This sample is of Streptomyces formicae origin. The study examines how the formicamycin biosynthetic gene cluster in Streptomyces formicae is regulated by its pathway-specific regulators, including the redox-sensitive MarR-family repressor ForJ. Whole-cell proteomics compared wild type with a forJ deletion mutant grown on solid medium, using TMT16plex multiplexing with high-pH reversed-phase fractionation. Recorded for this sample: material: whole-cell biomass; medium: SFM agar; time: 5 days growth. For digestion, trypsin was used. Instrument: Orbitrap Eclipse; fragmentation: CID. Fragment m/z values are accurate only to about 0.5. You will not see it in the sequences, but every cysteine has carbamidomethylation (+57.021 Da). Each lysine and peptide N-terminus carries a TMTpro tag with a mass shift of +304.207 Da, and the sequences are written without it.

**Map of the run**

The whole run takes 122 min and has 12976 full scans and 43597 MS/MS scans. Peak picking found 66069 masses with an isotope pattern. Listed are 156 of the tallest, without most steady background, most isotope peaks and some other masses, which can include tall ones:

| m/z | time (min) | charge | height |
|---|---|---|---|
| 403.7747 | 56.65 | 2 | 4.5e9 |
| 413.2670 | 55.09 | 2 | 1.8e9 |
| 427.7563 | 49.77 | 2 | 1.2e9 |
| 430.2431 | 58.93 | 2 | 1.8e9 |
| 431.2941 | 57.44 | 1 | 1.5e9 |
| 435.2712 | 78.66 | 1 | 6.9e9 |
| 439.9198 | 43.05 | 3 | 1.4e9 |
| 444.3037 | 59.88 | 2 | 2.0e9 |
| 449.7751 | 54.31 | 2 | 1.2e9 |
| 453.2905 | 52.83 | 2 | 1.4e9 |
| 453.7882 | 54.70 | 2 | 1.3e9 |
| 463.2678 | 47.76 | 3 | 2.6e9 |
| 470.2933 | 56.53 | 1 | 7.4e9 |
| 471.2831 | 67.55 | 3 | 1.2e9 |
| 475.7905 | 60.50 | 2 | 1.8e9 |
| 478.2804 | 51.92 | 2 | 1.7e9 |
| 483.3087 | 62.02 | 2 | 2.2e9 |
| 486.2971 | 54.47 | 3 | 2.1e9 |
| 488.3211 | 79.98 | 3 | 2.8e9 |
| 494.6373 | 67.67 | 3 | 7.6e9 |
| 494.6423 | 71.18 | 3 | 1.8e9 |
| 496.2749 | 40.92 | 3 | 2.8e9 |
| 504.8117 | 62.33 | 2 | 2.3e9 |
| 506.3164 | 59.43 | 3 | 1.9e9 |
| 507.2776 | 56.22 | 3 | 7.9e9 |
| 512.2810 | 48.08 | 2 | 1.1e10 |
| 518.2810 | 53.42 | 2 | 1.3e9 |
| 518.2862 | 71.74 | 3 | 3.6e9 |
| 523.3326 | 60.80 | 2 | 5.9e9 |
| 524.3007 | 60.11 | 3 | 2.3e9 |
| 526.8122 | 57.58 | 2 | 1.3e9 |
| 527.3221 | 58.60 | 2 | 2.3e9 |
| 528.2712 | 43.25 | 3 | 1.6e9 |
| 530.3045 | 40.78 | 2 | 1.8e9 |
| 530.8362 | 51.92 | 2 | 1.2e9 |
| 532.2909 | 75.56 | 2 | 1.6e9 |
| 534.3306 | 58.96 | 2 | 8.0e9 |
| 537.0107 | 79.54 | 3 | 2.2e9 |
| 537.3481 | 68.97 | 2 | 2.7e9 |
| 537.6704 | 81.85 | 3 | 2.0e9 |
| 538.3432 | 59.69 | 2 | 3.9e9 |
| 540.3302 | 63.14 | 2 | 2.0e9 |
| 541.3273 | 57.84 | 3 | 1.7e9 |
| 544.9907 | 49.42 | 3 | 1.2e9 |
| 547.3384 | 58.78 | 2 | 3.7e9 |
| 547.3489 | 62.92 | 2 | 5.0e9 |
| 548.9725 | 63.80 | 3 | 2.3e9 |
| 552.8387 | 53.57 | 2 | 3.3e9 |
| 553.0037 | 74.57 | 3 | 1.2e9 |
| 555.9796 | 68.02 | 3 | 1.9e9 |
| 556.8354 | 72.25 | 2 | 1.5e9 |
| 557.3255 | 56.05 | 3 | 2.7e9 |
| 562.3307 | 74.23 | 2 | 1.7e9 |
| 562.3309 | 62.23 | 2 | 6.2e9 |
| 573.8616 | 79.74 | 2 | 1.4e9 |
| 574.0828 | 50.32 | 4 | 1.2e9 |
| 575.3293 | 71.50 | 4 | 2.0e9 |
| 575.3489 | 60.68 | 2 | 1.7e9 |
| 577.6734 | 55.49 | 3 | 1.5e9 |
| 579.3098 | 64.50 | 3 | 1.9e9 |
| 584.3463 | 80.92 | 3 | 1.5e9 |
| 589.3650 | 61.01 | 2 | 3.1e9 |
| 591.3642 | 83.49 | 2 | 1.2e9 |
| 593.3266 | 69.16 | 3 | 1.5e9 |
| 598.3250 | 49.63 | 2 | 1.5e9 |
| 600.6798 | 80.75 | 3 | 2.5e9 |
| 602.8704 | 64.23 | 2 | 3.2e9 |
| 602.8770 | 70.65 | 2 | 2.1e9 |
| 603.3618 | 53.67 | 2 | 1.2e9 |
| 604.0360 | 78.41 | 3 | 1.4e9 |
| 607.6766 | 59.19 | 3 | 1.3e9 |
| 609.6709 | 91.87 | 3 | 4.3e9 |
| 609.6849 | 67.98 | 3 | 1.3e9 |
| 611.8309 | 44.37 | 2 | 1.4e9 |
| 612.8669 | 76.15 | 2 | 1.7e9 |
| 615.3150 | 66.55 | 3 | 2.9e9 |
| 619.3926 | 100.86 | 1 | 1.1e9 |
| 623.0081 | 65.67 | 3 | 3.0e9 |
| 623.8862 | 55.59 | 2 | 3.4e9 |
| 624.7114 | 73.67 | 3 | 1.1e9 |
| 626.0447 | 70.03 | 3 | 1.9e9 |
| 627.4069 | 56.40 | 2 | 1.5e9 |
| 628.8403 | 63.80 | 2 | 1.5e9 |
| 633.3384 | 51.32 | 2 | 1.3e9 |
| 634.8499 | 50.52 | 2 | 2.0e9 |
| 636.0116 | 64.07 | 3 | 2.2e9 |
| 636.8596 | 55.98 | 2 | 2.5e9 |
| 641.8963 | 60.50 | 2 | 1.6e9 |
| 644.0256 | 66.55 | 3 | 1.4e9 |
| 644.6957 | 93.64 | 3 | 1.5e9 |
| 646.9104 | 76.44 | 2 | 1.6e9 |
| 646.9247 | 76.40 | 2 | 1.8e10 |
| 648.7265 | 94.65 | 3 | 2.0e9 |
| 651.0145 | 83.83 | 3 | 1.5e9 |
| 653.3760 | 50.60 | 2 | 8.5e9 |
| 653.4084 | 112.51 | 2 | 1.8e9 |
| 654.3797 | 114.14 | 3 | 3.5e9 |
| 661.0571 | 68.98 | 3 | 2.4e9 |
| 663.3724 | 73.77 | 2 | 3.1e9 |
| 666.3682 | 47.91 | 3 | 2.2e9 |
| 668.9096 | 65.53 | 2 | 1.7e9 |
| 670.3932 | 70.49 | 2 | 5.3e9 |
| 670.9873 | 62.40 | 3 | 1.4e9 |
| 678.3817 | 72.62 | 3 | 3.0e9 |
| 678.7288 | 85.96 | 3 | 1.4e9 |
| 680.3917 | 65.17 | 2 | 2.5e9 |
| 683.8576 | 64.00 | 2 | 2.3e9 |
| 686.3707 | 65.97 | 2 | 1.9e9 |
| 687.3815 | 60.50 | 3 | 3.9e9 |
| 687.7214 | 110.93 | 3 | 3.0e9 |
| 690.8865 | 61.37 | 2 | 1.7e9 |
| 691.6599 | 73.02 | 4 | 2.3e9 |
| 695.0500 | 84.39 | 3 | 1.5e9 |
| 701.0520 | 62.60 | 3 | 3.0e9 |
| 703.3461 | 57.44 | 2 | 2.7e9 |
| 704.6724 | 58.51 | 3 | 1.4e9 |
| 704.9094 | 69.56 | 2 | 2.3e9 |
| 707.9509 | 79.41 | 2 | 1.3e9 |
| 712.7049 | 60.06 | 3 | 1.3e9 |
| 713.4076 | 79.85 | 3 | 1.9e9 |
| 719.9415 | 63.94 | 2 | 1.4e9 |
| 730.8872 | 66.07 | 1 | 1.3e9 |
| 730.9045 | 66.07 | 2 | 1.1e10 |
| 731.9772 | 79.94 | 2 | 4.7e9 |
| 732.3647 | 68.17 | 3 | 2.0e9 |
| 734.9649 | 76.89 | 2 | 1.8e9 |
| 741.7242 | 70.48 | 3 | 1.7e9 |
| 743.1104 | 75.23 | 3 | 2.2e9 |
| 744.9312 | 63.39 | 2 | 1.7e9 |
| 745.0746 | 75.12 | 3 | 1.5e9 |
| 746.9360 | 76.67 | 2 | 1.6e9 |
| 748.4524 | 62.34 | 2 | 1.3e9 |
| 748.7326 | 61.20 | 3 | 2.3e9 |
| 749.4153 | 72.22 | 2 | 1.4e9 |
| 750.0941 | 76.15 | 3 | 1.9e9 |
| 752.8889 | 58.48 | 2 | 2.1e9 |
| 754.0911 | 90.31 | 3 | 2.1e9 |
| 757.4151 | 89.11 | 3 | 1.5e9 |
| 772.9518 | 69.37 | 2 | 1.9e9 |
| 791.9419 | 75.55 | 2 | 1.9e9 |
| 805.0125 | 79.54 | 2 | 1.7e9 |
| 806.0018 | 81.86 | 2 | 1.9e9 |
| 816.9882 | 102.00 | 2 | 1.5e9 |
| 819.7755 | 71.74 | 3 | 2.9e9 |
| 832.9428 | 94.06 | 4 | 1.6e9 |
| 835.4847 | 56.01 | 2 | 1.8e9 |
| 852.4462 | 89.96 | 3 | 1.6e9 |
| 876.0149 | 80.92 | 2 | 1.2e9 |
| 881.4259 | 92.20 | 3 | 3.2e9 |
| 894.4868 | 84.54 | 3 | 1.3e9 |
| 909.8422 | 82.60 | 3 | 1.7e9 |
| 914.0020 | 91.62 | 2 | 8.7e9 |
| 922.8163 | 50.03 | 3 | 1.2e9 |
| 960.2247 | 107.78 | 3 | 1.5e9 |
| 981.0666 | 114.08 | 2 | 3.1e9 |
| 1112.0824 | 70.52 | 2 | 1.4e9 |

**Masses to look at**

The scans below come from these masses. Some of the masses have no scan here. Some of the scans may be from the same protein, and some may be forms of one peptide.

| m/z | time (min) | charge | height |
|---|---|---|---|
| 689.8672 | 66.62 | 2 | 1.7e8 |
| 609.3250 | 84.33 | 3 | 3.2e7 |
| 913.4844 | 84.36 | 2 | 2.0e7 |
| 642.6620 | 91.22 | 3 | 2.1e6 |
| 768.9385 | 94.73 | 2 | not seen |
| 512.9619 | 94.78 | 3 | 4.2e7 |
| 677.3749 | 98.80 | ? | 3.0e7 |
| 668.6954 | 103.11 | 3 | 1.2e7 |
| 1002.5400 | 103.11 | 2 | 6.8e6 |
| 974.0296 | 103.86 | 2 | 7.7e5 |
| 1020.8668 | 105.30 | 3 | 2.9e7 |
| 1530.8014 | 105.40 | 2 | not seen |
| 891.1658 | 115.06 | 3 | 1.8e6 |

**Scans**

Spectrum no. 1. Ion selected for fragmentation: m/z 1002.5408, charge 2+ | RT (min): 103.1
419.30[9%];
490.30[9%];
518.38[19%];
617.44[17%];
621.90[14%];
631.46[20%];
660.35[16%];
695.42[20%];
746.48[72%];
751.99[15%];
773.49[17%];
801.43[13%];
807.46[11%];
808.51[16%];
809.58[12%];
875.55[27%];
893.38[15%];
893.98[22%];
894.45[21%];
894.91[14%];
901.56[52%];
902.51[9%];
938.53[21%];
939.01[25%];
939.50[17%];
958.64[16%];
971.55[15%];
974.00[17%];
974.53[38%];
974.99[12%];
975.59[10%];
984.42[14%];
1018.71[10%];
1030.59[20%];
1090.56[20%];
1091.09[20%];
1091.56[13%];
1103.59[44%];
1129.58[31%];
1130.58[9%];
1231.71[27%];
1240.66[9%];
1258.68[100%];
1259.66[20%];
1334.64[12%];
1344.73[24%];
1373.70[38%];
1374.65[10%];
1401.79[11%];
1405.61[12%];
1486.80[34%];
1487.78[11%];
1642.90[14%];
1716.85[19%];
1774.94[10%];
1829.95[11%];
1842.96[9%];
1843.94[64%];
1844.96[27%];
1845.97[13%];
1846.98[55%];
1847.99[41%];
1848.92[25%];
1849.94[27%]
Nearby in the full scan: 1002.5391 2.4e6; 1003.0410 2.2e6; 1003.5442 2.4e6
Top candidate: GGVIDEVEGALGWELR (0.99)
From: DUF3710 domain-containing protein (KY5_5998, A0A291QHM4)
Peak assignments: 660.35 (y5), 773.49 (y6 +L), 901.56 (y8 +GA), 1030.59 (y9 +E), 1129.58 (y10 +V), 1258.68 (y11 +E), 1373.70 (y12 +D), 1486.80 (y13 +I), 1642.90 (y15 +GV), 419.30 (b2 +GG), 518.38 (b3 +V), 631.46 (b4 +I), 746.48 (b5 +D), 875.55 (b6 +E), 974.53 (b7 +V), 1103.59 (b8 +E), 1231.71 (b10 +GA), 1344.73 (b11 +L), 1401.79 (b12 +G), 1716.85 (b14 +WE), 1829.95 (b15 +L), 1240.66 (y11-H2O), 490.30 (a3), 902.51 (y8 isotope), 1130.58 (y10 isotope), 1259.66 (y11 isotope), 1374.65 (y12 isotope), 1487.78 (y13 isotope)

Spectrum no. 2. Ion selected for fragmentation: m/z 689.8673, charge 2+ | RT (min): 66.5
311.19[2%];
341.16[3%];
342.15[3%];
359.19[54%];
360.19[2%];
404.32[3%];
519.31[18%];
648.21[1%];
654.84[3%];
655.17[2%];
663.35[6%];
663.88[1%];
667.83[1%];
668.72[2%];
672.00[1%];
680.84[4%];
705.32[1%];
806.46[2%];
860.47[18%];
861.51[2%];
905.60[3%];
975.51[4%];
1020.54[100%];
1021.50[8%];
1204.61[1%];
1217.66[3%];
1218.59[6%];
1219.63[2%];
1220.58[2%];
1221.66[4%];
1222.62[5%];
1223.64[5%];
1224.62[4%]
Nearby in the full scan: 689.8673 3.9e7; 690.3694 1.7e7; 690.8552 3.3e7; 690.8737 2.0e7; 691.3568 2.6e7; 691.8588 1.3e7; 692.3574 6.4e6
Top candidate: VDWTVDPSR (0.99)
From: Isochorismatase of siderophore biosynthesis (KY5_3431, A0A291Q9S4)
Peak assignments: 359.19 (y3 +PSR), 860.47 (y7), 975.51 (y8 +D), 404.32 (b1 +V), 519.31 (b2 +D), 806.46 (b4 +WT), 905.60 (b5 +V), 1020.54 (b6 +D), 1204.61 (b8 +PS), 341.16 (y3-H2O), 680.84 (prec-H2O++), 360.19 (y3 isotope), 861.51 (y7 isotope), 1021.50 (b6 isotope)

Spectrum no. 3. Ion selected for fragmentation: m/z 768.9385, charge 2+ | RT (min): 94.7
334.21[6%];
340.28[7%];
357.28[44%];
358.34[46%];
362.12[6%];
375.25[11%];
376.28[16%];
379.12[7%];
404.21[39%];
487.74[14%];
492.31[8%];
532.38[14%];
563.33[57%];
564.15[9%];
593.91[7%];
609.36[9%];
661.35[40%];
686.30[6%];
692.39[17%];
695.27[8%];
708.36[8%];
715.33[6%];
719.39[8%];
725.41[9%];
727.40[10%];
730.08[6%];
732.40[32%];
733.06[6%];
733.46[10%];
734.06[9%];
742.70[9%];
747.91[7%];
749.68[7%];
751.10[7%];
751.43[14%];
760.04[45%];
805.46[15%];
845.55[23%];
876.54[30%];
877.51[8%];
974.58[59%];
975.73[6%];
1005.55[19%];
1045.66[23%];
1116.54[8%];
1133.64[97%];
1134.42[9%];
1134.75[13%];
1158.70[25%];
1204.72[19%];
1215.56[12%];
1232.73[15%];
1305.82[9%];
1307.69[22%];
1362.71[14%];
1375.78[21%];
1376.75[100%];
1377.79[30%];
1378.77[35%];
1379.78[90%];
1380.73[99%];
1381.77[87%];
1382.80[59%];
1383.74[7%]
Top candidate: VQEAIEALGFR (0.99)
From: Putative LacI-family transcriptional regulator (KY5_0890, A0A291Q317)
Peak assignments: 379.12 (y3 +GFR), 492.31 (y4 +L), 563.33 (y5 +A), 692.39 (y6 +E), 805.46 (y7 +I), 876.54 (y8 +A), 1005.55 (y9 +E), 1133.64 (y10 +Q), 404.21 (b1 +V), 532.38 (b2 +Q), 661.35 (b3 +E), 732.40 (b4 +A), 845.55 (b5 +I), 974.58 (b6 +E), 1045.66 (b7 +A), 1158.70 (b8 +L), 1362.71 (b10 +GF), 362.12 (y3-NH3), 1116.54 (y10-NH3), 715.33 (b4-NH3), 376.28 (a1), 760.04 (prec-H2O++), 564.15 (y5 isotope), 877.51 (y8 isotope), 975.73 (b6 isotope)

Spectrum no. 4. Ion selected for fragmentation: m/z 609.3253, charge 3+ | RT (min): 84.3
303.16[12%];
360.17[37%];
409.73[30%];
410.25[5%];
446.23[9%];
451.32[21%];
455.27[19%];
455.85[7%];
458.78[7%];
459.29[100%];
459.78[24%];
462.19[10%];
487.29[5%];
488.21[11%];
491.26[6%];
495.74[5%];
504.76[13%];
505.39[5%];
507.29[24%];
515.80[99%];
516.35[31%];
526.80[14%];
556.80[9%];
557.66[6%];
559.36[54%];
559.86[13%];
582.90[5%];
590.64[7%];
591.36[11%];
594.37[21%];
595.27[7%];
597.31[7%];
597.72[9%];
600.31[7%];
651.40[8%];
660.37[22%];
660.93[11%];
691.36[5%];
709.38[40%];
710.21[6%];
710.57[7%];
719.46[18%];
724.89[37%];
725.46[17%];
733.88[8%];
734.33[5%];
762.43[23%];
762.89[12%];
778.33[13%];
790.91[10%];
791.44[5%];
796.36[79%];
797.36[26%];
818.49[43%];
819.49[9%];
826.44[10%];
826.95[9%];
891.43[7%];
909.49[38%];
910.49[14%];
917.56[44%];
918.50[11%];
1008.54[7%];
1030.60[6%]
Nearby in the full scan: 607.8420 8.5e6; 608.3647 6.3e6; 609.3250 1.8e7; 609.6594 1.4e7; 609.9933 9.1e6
Top candidate: IDADVVLSDSFGGAR (0.99)
From: Putative LacI-family transcriptional regulator (KY5_0890, A0A291Q317)
Peak assignments: 303.16 (y3 +GAR), 360.17 (y4 +G), 507.29 (y5 +F), 594.37 (y6 +S), 709.38 (y7 +D), 796.36 (y8 +S), 909.49 (y9 +L), 455.27 (y9++), 1008.54 (y10 +V), 504.76 (y10++), 719.46 (b4), 818.49 (b5 +V), 917.56 (b6 +V), 459.29 (b6++), 1030.60 (b7 +L), 515.80 (b7++), 559.36 (b8++ +S), 660.37 (b10++ +DS), 733.88 (b11++ +F), 762.43 (b12++ +G), 790.91 (b13++ +G), 826.44 (b14++ +A), 891.43 (y9-H2O), 446.23 (y9-H2O++), 495.74 (y10-H2O++), 651.40 (b10-H2O++), 724.89 (b11-H2O++), 505.39 (a2), 595.27 (y6 isotope), 710.21 (y7 isotope), 797.36 (y8 isotope), 819.49 (b5 isotope), 910.49 (y9 isotope), 918.50 (b6 isotope)

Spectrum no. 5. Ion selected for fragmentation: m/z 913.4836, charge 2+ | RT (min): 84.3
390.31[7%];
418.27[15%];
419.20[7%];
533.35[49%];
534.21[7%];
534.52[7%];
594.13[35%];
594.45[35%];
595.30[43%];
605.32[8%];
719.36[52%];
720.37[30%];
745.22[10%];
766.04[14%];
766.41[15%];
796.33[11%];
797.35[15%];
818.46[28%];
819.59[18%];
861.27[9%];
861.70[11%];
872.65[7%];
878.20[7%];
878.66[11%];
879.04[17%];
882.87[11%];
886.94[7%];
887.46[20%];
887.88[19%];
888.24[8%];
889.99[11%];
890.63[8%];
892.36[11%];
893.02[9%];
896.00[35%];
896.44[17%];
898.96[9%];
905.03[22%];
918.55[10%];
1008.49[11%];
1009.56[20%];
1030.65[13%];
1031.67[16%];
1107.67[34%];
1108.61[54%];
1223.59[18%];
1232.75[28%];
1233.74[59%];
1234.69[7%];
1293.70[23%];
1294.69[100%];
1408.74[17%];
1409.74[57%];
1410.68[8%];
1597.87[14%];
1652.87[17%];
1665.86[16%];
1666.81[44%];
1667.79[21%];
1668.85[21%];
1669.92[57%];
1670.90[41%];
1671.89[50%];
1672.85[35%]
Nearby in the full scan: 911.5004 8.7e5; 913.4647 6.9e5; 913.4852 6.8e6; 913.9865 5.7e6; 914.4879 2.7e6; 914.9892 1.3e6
Same neutral mass as scan 4, at another charge and at about the same time. Shared peaks include that scan's b4, b5, b7, y6, y8 and y10.
Top candidate: IDADVVLSDSFGGAR (0.90)
From: Putative LacI-family transcriptional regulator (KY5_0890, A0A291Q317)
Peak assignments: 594.45 (y6), 796.33 (y8 +SD), 1008.49 (y10 +VL), 1107.67 (y11 +V), 1293.70 (y13 +AD), 1408.74 (y14 +D), 418.27 (b1 +I), 533.35 (b2 +D), 719.36 (b4 +AD), 818.46 (b5 +V), 1030.65 (b7 +VL), 1232.75 (b9 +SD), 892.36 (y9-NH3), 390.31 (a1), 534.21 (b2 isotope), 720.37 (b4 isotope), 819.59 (b5 isotope)

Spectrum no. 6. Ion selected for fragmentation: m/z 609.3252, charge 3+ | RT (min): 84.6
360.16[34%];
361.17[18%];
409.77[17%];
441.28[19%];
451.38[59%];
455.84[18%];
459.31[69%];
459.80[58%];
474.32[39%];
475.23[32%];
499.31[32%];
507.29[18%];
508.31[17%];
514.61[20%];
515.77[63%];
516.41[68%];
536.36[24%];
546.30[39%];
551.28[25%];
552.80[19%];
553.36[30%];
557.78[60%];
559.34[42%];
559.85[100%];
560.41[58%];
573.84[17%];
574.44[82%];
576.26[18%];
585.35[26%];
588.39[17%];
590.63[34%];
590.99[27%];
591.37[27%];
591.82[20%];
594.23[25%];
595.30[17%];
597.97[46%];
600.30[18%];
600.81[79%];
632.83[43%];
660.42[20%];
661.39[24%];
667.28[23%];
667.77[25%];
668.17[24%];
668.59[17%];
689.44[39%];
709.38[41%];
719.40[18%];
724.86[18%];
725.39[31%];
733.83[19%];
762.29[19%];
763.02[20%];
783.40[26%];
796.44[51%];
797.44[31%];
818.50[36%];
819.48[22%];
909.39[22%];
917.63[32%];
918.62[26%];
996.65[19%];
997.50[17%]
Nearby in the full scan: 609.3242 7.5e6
The same precursor as scan 4 and at about the same time. The peaks in common include scan 4's b8++, b10++, y4, y5, y6, y7, y8 and y9.
Top candidate: IDADVVLSDSFGGAR (0.90)
From: Putative LacI-family transcriptional regulator (KY5_0890, A0A291Q317)
Peak assignments: 360.16 (y4), 507.29 (y5 +F), 594.23 (y6 +S), 709.38 (y7 +D), 796.44 (y8 +S), 909.39 (y9 +L), 719.40 (b4), 818.50 (b5 +V), 917.63 (b6 +V), 515.77 (b7++ +L), 559.34 (b8++ +S), 660.42 (b10++ +DS), 797.44 (y8 isotope), 819.48 (b5 isotope)

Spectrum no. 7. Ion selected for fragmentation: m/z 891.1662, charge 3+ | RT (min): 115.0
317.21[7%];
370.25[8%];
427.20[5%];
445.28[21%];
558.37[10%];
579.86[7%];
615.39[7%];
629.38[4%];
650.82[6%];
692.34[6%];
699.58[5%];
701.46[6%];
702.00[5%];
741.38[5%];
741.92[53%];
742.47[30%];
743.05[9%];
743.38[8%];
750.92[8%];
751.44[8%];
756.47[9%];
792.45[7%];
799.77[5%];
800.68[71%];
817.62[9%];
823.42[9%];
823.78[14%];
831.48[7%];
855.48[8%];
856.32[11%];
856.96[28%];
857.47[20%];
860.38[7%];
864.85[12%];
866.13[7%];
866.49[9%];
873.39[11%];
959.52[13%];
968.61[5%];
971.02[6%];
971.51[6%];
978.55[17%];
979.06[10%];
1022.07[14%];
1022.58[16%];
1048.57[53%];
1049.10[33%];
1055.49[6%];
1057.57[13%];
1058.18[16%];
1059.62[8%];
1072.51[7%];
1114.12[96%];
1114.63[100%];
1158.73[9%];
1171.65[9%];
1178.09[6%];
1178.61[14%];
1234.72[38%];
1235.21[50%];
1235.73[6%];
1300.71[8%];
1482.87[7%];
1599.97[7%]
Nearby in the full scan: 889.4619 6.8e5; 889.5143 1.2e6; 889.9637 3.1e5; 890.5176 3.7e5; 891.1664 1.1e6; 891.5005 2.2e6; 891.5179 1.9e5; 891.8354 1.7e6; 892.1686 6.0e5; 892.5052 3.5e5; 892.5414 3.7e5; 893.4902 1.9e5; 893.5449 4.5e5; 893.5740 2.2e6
Top candidate: VEVAGDAIVAATVVLQDSAIQLQG (0.90)
From: DUF3710 domain-containing protein (KY5_5998, A0A291QHM4)
Peak assignments: 317.21 (y3 +LQG), 445.28 (y4 +Q), 558.37 (y5 +I), 629.38 (y6 +A), 831.48 (y8 +DS), 959.52 (y9 +Q), 1072.51 (y10 +L), 1171.65 (y11 +V), 1059.62 (b8), 1158.73 (b9 +V), 1300.71 (b11 +AA), 701.46 (b12++ +T), 750.92 (b13++ +V), 1599.97 (b14 +V), 800.68 (b14++), 856.96 (b15++ +L), 978.55 (b17++ +QD), 1022.07 (b18++ +S), 1057.57 (b19++ +A), 1114.12 (b20++ +I), 1178.61 (b21++ +Q), 1234.72 (b22++ +L), 427.20 (y4-H2O), 1055.49 (y10-NH3), 692.34 (b12-H2O++), 1482.87 (b13-H2O), 741.92 (b13-H2O++), 1048.57 (b19-H2O++)

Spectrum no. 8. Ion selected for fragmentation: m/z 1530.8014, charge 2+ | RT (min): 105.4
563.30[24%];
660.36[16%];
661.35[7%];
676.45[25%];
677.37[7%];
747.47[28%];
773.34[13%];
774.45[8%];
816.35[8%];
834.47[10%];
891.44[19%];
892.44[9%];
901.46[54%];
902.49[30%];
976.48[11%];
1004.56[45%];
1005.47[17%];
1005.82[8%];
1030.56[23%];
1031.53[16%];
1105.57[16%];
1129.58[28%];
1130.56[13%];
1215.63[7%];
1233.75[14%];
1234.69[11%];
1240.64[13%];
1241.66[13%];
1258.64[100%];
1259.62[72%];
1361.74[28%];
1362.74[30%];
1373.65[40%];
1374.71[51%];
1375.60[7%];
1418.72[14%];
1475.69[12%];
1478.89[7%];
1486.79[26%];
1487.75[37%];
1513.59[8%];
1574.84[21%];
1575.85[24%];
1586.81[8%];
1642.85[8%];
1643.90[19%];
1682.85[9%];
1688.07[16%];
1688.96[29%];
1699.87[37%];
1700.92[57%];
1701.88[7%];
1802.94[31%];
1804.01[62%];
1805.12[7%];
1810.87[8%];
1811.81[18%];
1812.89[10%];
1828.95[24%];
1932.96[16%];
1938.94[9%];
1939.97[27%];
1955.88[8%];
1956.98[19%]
Compared with scan 1, this peptide measures about 1056.52 Da heavier. Shared peaks include scan 1's y6, y8, y9, y10, y11, y12, y13 and y15. Moved by the same mass: scan 1's b2 to 1475.69 (b12 here), b3 to 1574.84 (b13 here), b5 to 1802.94 (b15 here).
Top candidate: EEIASGITQQGGVIDEVEGALGWELR (0.99)
From: DUF3710 domain-containing protein (KY5_5998, A0A291QHM4)
Peak assignments: 660.36 (y5), 773.34 (y6 +L), 901.46 (y8 +GA), 1030.56 (y9 +E), 1129.58 (y10 +V), 1258.64 (y11 +E), 1373.65 (y12 +D), 1486.79 (y13 +I), 1642.85 (y15 +GV), 1699.87 (y16 +G), 1955.88 (y18 +QQ), 563.30 (b2 +EE), 676.45 (b3 +I), 747.47 (b4 +A), 834.47 (b5 +S), 891.44 (b6 +G), 1004.56 (b7 +I), 1105.57 (b8 +T), 1233.75 (b9 +Q), 1361.74 (b10 +Q), 1418.72 (b11 +G), 1475.69 (b12 +G), 1574.84 (b13 +V), 1802.94 (b15 +ID), 1241.66 (y11-NH3), 1682.85 (y16-NH3), 1810.87 (y17-NH3), 1938.94 (y18-NH3), 816.35 (b5-H2O), 1215.63 (b9-H2O), 976.48 (a7), 1240.64 (y11-H2O or y24-H2O++), 661.35 (y5 isotope), 677.37 (b3 isotope), 774.45 (y6 isotope), 892.44 (b6 isotope), 902.49 (y8 isotope), 1005.47 (b7 isotope), 1031.53 (y9 isotope), 1130.56 (y10 isotope), 1234.69 (b9 isotope), 1259.62 (y11 isotope), 1362.74 (b10 isotope), 1575.85 (b13 isotope)

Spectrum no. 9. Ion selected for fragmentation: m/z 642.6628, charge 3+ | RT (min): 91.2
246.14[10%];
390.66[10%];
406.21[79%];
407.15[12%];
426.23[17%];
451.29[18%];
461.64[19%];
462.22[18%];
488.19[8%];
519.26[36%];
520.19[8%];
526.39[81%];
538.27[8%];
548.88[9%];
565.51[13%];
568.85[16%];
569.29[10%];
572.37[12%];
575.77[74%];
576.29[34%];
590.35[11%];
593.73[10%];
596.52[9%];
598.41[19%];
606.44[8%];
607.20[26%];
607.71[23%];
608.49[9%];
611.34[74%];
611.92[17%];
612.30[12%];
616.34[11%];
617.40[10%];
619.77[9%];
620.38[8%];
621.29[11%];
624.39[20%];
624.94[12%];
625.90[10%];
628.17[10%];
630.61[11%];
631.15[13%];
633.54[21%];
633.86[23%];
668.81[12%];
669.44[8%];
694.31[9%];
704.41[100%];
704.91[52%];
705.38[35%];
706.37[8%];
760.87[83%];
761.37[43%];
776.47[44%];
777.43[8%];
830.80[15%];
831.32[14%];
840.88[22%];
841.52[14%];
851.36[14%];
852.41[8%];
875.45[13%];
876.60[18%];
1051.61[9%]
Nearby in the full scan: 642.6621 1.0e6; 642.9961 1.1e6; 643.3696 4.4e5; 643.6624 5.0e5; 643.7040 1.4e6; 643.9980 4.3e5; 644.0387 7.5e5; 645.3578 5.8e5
Top candidate: GEFAAAAEVADALCAR (0.90)
From: Putative regulator (KY5_2632, A0A291Q797)
Peak assignments: 246.14 (y2 +AR), 406.21 (y3 +C), 519.26 (y4 +L), 590.35 (y5 +A), 705.38 (y6 +D), 776.47 (y7 +A), 875.45 (y8 +V), 538.27 (y10++ +AE), 1051.61 (b8), 526.39 (b8++), 575.77 (b9++ +V), 611.34 (b10++ +A), 668.81 (b11++ +D), 704.41 (b12++ +A), 760.87 (b13++ +L), 840.88 (b14++ +C), 876.60 (b15++ +A), 572.37 (y5-H2O), 620.38 (b3-H2O), 407.15 (y3 isotope), 520.19 (y4 isotope), 706.37 (y6 isotope), 777.43 (y7 isotope)

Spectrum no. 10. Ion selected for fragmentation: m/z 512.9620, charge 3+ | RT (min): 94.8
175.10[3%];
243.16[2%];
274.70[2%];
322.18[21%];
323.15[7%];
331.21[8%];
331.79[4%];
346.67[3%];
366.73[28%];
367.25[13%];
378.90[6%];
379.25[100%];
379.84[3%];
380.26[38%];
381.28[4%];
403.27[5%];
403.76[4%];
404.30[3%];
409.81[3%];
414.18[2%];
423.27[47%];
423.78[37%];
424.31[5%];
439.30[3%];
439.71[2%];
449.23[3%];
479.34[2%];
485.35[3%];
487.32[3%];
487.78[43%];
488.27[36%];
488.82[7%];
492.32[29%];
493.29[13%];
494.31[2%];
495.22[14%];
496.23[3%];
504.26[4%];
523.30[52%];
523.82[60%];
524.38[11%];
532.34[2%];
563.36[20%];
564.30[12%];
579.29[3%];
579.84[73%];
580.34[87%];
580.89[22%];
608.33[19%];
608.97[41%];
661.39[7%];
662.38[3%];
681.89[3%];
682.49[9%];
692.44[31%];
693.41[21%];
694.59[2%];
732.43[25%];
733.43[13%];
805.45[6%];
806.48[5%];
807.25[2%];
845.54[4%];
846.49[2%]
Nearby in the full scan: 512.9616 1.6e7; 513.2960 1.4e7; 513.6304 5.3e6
Same neutral mass as scan 3, at another charge and at about the same time. The peaks in common include that scan's b3, b4, b5, y3, y4, y5, y6 and y7.
Top candidate: VQEAIEALGFR (0.99)
From: Putative LacI-family transcriptional regulator (KY5_0890, A0A291Q317)
Peak assignments: 175.10 (y1 +R), 322.18 (y2 +F), 379.25 (y3 +G), 492.32 (y4 +L), 563.36 (y5 +A), 692.44 (y6 +E), 346.67 (y6++), 805.45 (y7 +I), 403.27 (y7++), 532.34 (b2 +VQ), 661.39 (b3 +E), 732.43 (b4 +A), 366.73 (b4++), 845.54 (b5 +I), 423.27 (b5++), 487.78 (b6++ +E), 523.30 (b7++ +A), 579.84 (b8++ +L), 608.33 (b9++ +G), 681.89 (b10++ +F), 493.29 (y4 isotope), 662.38 (b3 isotope), 733.43 (b4 isotope), 846.49 (b5 isotope)

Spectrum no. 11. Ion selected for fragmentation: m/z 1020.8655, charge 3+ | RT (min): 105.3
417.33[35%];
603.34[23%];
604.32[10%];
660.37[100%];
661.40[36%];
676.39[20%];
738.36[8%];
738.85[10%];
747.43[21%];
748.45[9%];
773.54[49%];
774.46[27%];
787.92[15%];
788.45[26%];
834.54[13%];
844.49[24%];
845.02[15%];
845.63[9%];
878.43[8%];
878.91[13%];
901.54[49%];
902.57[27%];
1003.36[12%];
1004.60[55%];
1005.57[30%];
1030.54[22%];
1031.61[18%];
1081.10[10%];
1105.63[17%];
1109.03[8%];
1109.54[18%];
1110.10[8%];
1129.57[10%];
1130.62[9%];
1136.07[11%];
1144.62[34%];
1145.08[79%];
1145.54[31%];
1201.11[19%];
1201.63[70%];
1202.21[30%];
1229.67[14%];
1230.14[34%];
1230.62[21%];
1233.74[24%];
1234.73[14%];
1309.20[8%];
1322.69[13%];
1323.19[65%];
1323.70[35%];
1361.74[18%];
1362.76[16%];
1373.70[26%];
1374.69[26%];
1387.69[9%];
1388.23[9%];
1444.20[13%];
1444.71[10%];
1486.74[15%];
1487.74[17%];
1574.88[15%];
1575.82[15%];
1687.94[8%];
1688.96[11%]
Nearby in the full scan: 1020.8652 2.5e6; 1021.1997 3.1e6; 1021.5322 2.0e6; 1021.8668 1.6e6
Same neutral mass as scan 8, in a different charge state and at about the same time. The peaks in common include scan 8's b13, y5, y6, y8, y9, y10, y12 and y13.
Top candidate: EEIASGITQQGGVIDEVEGALGWELR (0.99)
From: DUF3710 domain-containing protein (KY5_5998, A0A291QHM4)
Peak assignments: 417.33 (y3 +ELR), 603.34 (y4 +W), 660.37 (y5 +G), 773.54 (y6 +L), 844.49 (y7 +A), 901.54 (y8 +G), 1030.54 (y9 +E), 1129.57 (y10 +V), 1373.70 (y12 +DE), 1486.74 (y13 +I), 676.39 (b3 +EEI), 747.43 (b4 +A), 834.54 (b5 +S), 1004.60 (b7 +GI), 1105.63 (b8 +T), 1233.74 (b9 +Q), 1361.74 (b10 +Q), 738.36 (b12++ +GG), 1574.88 (b13 +V), 787.92 (b13++), 1687.94 (b14 +I), 1109.54 (b19++), 1145.08 (b20++ +A), 1201.11 (b21++ +L), 1229.67 (b22++ +G), 1322.69 (b23++ +W), 1387.69 (b24++ +E), 1444.20 (b25++ +L), 604.32 (y4 isotope), 661.40 (y5 isotope), 748.45 (b4 isotope), 774.46 (y6 isotope), 902.57 (y8 isotope), 1005.57 (b7 isotope), 1031.61 (y9 isotope), 1130.62 (y10 isotope), 1234.73 (b9 isotope), 1362.76 (b10 isotope), 1374.69 (y12 isotope), 1575.82 (b13 isotope), 1688.96 (b14 isotope)

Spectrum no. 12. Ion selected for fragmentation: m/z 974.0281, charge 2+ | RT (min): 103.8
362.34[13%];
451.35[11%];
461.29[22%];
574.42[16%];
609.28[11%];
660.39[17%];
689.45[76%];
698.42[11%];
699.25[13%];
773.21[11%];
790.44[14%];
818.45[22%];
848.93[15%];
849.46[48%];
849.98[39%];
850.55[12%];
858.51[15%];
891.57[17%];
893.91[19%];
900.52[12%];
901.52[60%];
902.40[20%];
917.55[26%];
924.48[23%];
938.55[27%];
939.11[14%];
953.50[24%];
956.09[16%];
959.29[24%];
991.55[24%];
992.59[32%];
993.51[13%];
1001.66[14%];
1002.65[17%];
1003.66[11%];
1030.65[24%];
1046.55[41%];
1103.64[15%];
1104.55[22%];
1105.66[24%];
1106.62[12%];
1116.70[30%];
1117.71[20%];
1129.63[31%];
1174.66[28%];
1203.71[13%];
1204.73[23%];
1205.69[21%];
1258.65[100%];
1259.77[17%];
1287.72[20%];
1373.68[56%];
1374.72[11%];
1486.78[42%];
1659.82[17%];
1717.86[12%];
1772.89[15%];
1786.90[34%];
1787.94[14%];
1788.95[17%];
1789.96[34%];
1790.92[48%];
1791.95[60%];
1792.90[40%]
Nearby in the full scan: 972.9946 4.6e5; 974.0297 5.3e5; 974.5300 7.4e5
Compared with scan 1, this peptide measures about 57.03 Da lighter. Recurring here: scan 1's y5, y8, y9, y10, y11, y12 and y13. Moved by the same mass: scan 1's b2 to 362.34 (b1 here), b3 to 461.29 (b2 here), b4 to 574.42 (b3 here), b5 to 689.45 (b4 here), b6 to 818.45 (b5 here).
Top candidate: GVIDEVEGALGWELR (0.99)
From: DUF3710 domain-containing protein (KY5_5998, A0A291QHM4)
Peak assignments: 660.39 (y5), 901.52 (y8 +GAL), 451.35 (y8++), 1030.65 (y9 +E), 1129.63 (y10 +V), 1258.65 (y11 +E), 1373.68 (y12 +D), 1486.78 (y13 +I), 362.34 (b1 +G), 461.29 (b2 +V), 574.42 (b3 +I), 689.45 (b4 +D), 818.45 (b5 +E), 917.55 (b6 +V), 1046.55 (b7 +E), 1103.64 (b8 +G), 1174.66 (b9 +A), 1287.72 (b10 +L), 1659.82 (b13 +GWE), 1772.89 (b14 +L), 900.52 (b6-NH3), 790.44 (a5), 902.40 (y8 isotope), 1259.77 (y11 isotope), 1374.72 (y12 isotope)

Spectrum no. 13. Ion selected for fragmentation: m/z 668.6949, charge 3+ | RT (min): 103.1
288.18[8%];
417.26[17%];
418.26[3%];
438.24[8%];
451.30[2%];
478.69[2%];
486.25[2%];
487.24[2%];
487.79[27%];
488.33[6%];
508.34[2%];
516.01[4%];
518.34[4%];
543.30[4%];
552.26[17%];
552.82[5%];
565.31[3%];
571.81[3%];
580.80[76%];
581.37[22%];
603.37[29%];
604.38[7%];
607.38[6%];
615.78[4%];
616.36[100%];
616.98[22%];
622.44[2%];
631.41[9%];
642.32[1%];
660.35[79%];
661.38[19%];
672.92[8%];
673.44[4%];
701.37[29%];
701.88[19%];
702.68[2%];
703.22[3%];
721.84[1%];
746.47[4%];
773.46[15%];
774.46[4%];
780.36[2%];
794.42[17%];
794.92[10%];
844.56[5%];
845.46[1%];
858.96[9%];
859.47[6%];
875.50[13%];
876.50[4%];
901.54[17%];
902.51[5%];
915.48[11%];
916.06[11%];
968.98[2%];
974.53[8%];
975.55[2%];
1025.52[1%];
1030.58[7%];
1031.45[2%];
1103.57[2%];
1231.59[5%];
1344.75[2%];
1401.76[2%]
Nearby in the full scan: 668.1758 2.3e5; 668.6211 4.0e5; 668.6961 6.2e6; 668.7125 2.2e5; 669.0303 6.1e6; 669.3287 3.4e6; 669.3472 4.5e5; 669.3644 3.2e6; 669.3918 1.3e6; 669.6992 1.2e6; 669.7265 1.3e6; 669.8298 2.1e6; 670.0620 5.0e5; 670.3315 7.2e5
The same neutral mass as scan 1, at another charge and at about the same time. Recurring here: that scan's b8, b10, b11, b12, y5, y6, y8 and y9.
Top candidate: GGVIDEVEGALGWELR (0.99)
From: DUF3710 domain-containing protein (KY5_5998, A0A291QHM4)
Peak assignments: 288.18 (y2 +LR), 417.26 (y3 +E), 603.37 (y4 +W), 660.35 (y5 +G), 773.46 (y6 +L), 844.56 (y7 +A), 901.54 (y8 +G), 451.30 (y8++), 1030.58 (y9 +E), 516.01 (y9++), 565.31 (y10++ +V), 518.34 (b3 +GGV), 631.41 (b4 +I), 746.47 (b5 +D), 875.50 (b6 +E), 974.53 (b7 +V), 487.79 (b7++), 1103.57 (b8 +E), 552.26 (b8++), 580.80 (b9++ +G), 1231.59 (b10 +A), 616.36 (b10++), 1344.75 (b11 +L), 672.92 (b11++), 1401.76 (b12 +G), 701.37 (b12++), 794.42 (b13++ +W), 858.96 (b14++ +E), 915.48 (b15++ +L), 543.30 (b8-H2O++), 571.81 (b9-H2O++), 607.38 (b10-H2O++), 418.26 (y3 isotope), 604.38 (y4 isotope), 661.38 (y5 isotope), 774.46 (y6 isotope), 845.46 (y7 isotope), 876.50 (b6 isotope), 902.51 (y8 isotope), 975.55 (b7 isotope), 1031.45 (y9 isotope)

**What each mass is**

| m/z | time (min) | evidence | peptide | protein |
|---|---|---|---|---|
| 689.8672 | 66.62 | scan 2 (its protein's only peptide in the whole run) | VDWTVDPSR | Isochorismatase of siderophore biosynthesis (A0A291Q9S4) (rests on one peptide) |
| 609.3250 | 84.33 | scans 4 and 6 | IDADVVLSDSFGGAR | Putative LacI-family transcriptional regulator (A0A291Q317) |
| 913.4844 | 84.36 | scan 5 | IDADVVLSDSFGGAR | Putative LacI-family transcriptional regulator (A0A291Q317) |
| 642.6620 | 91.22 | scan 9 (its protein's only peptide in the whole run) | GEFAAAAEVADALCAR | Putative regulator (A0A291Q797) (rests on one peptide) |
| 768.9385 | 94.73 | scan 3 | VQEAIEALGFR | Putative LacI-family transcriptional regulator (A0A291Q317) |
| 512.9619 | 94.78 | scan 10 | VQEAIEALGFR | Putative LacI-family transcriptional regulator (A0A291Q317) |
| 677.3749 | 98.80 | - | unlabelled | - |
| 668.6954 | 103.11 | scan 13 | GGVIDEVEGALGWELR | DUF3710 domain-containing protein (A0A291QHM4) |
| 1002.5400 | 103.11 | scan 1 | GGVIDEVEGALGWELR | DUF3710 domain-containing protein (A0A291QHM4) |
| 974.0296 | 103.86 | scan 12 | GVIDEVEGALGWELR | DUF3710 domain-containing protein (A0A291QHM4) |
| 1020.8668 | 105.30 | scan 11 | EEIASGITQQGGVIDEVEGALGWELR | DUF3710 domain-containing protein (A0A291QHM4) |
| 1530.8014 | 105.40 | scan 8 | EEIASGITQQGGVIDEVEGALGWELR | DUF3710 domain-containing protein (A0A291QHM4) |
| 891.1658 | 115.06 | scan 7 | VEVAGDAIVAATVVLQDSAIQLQG | DUF3710 domain-containing protein (A0A291QHM4) |

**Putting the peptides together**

- Scans 1, 7, 8, 11, 12 and 13: 4 peptides of DUF3710 domain-containing protein (KY5_5998, A0A291QHM4). These scans cover residues 82-105 and 120-145 of its 257 residues.
- Scans 3, 4, 5, 6 and 10: 2 peptides of Putative LacI-family transcriptional regulator (KY5_0890, A0A291Q317). These scans cover residues 66-76 and 181-195 of its 361 residues.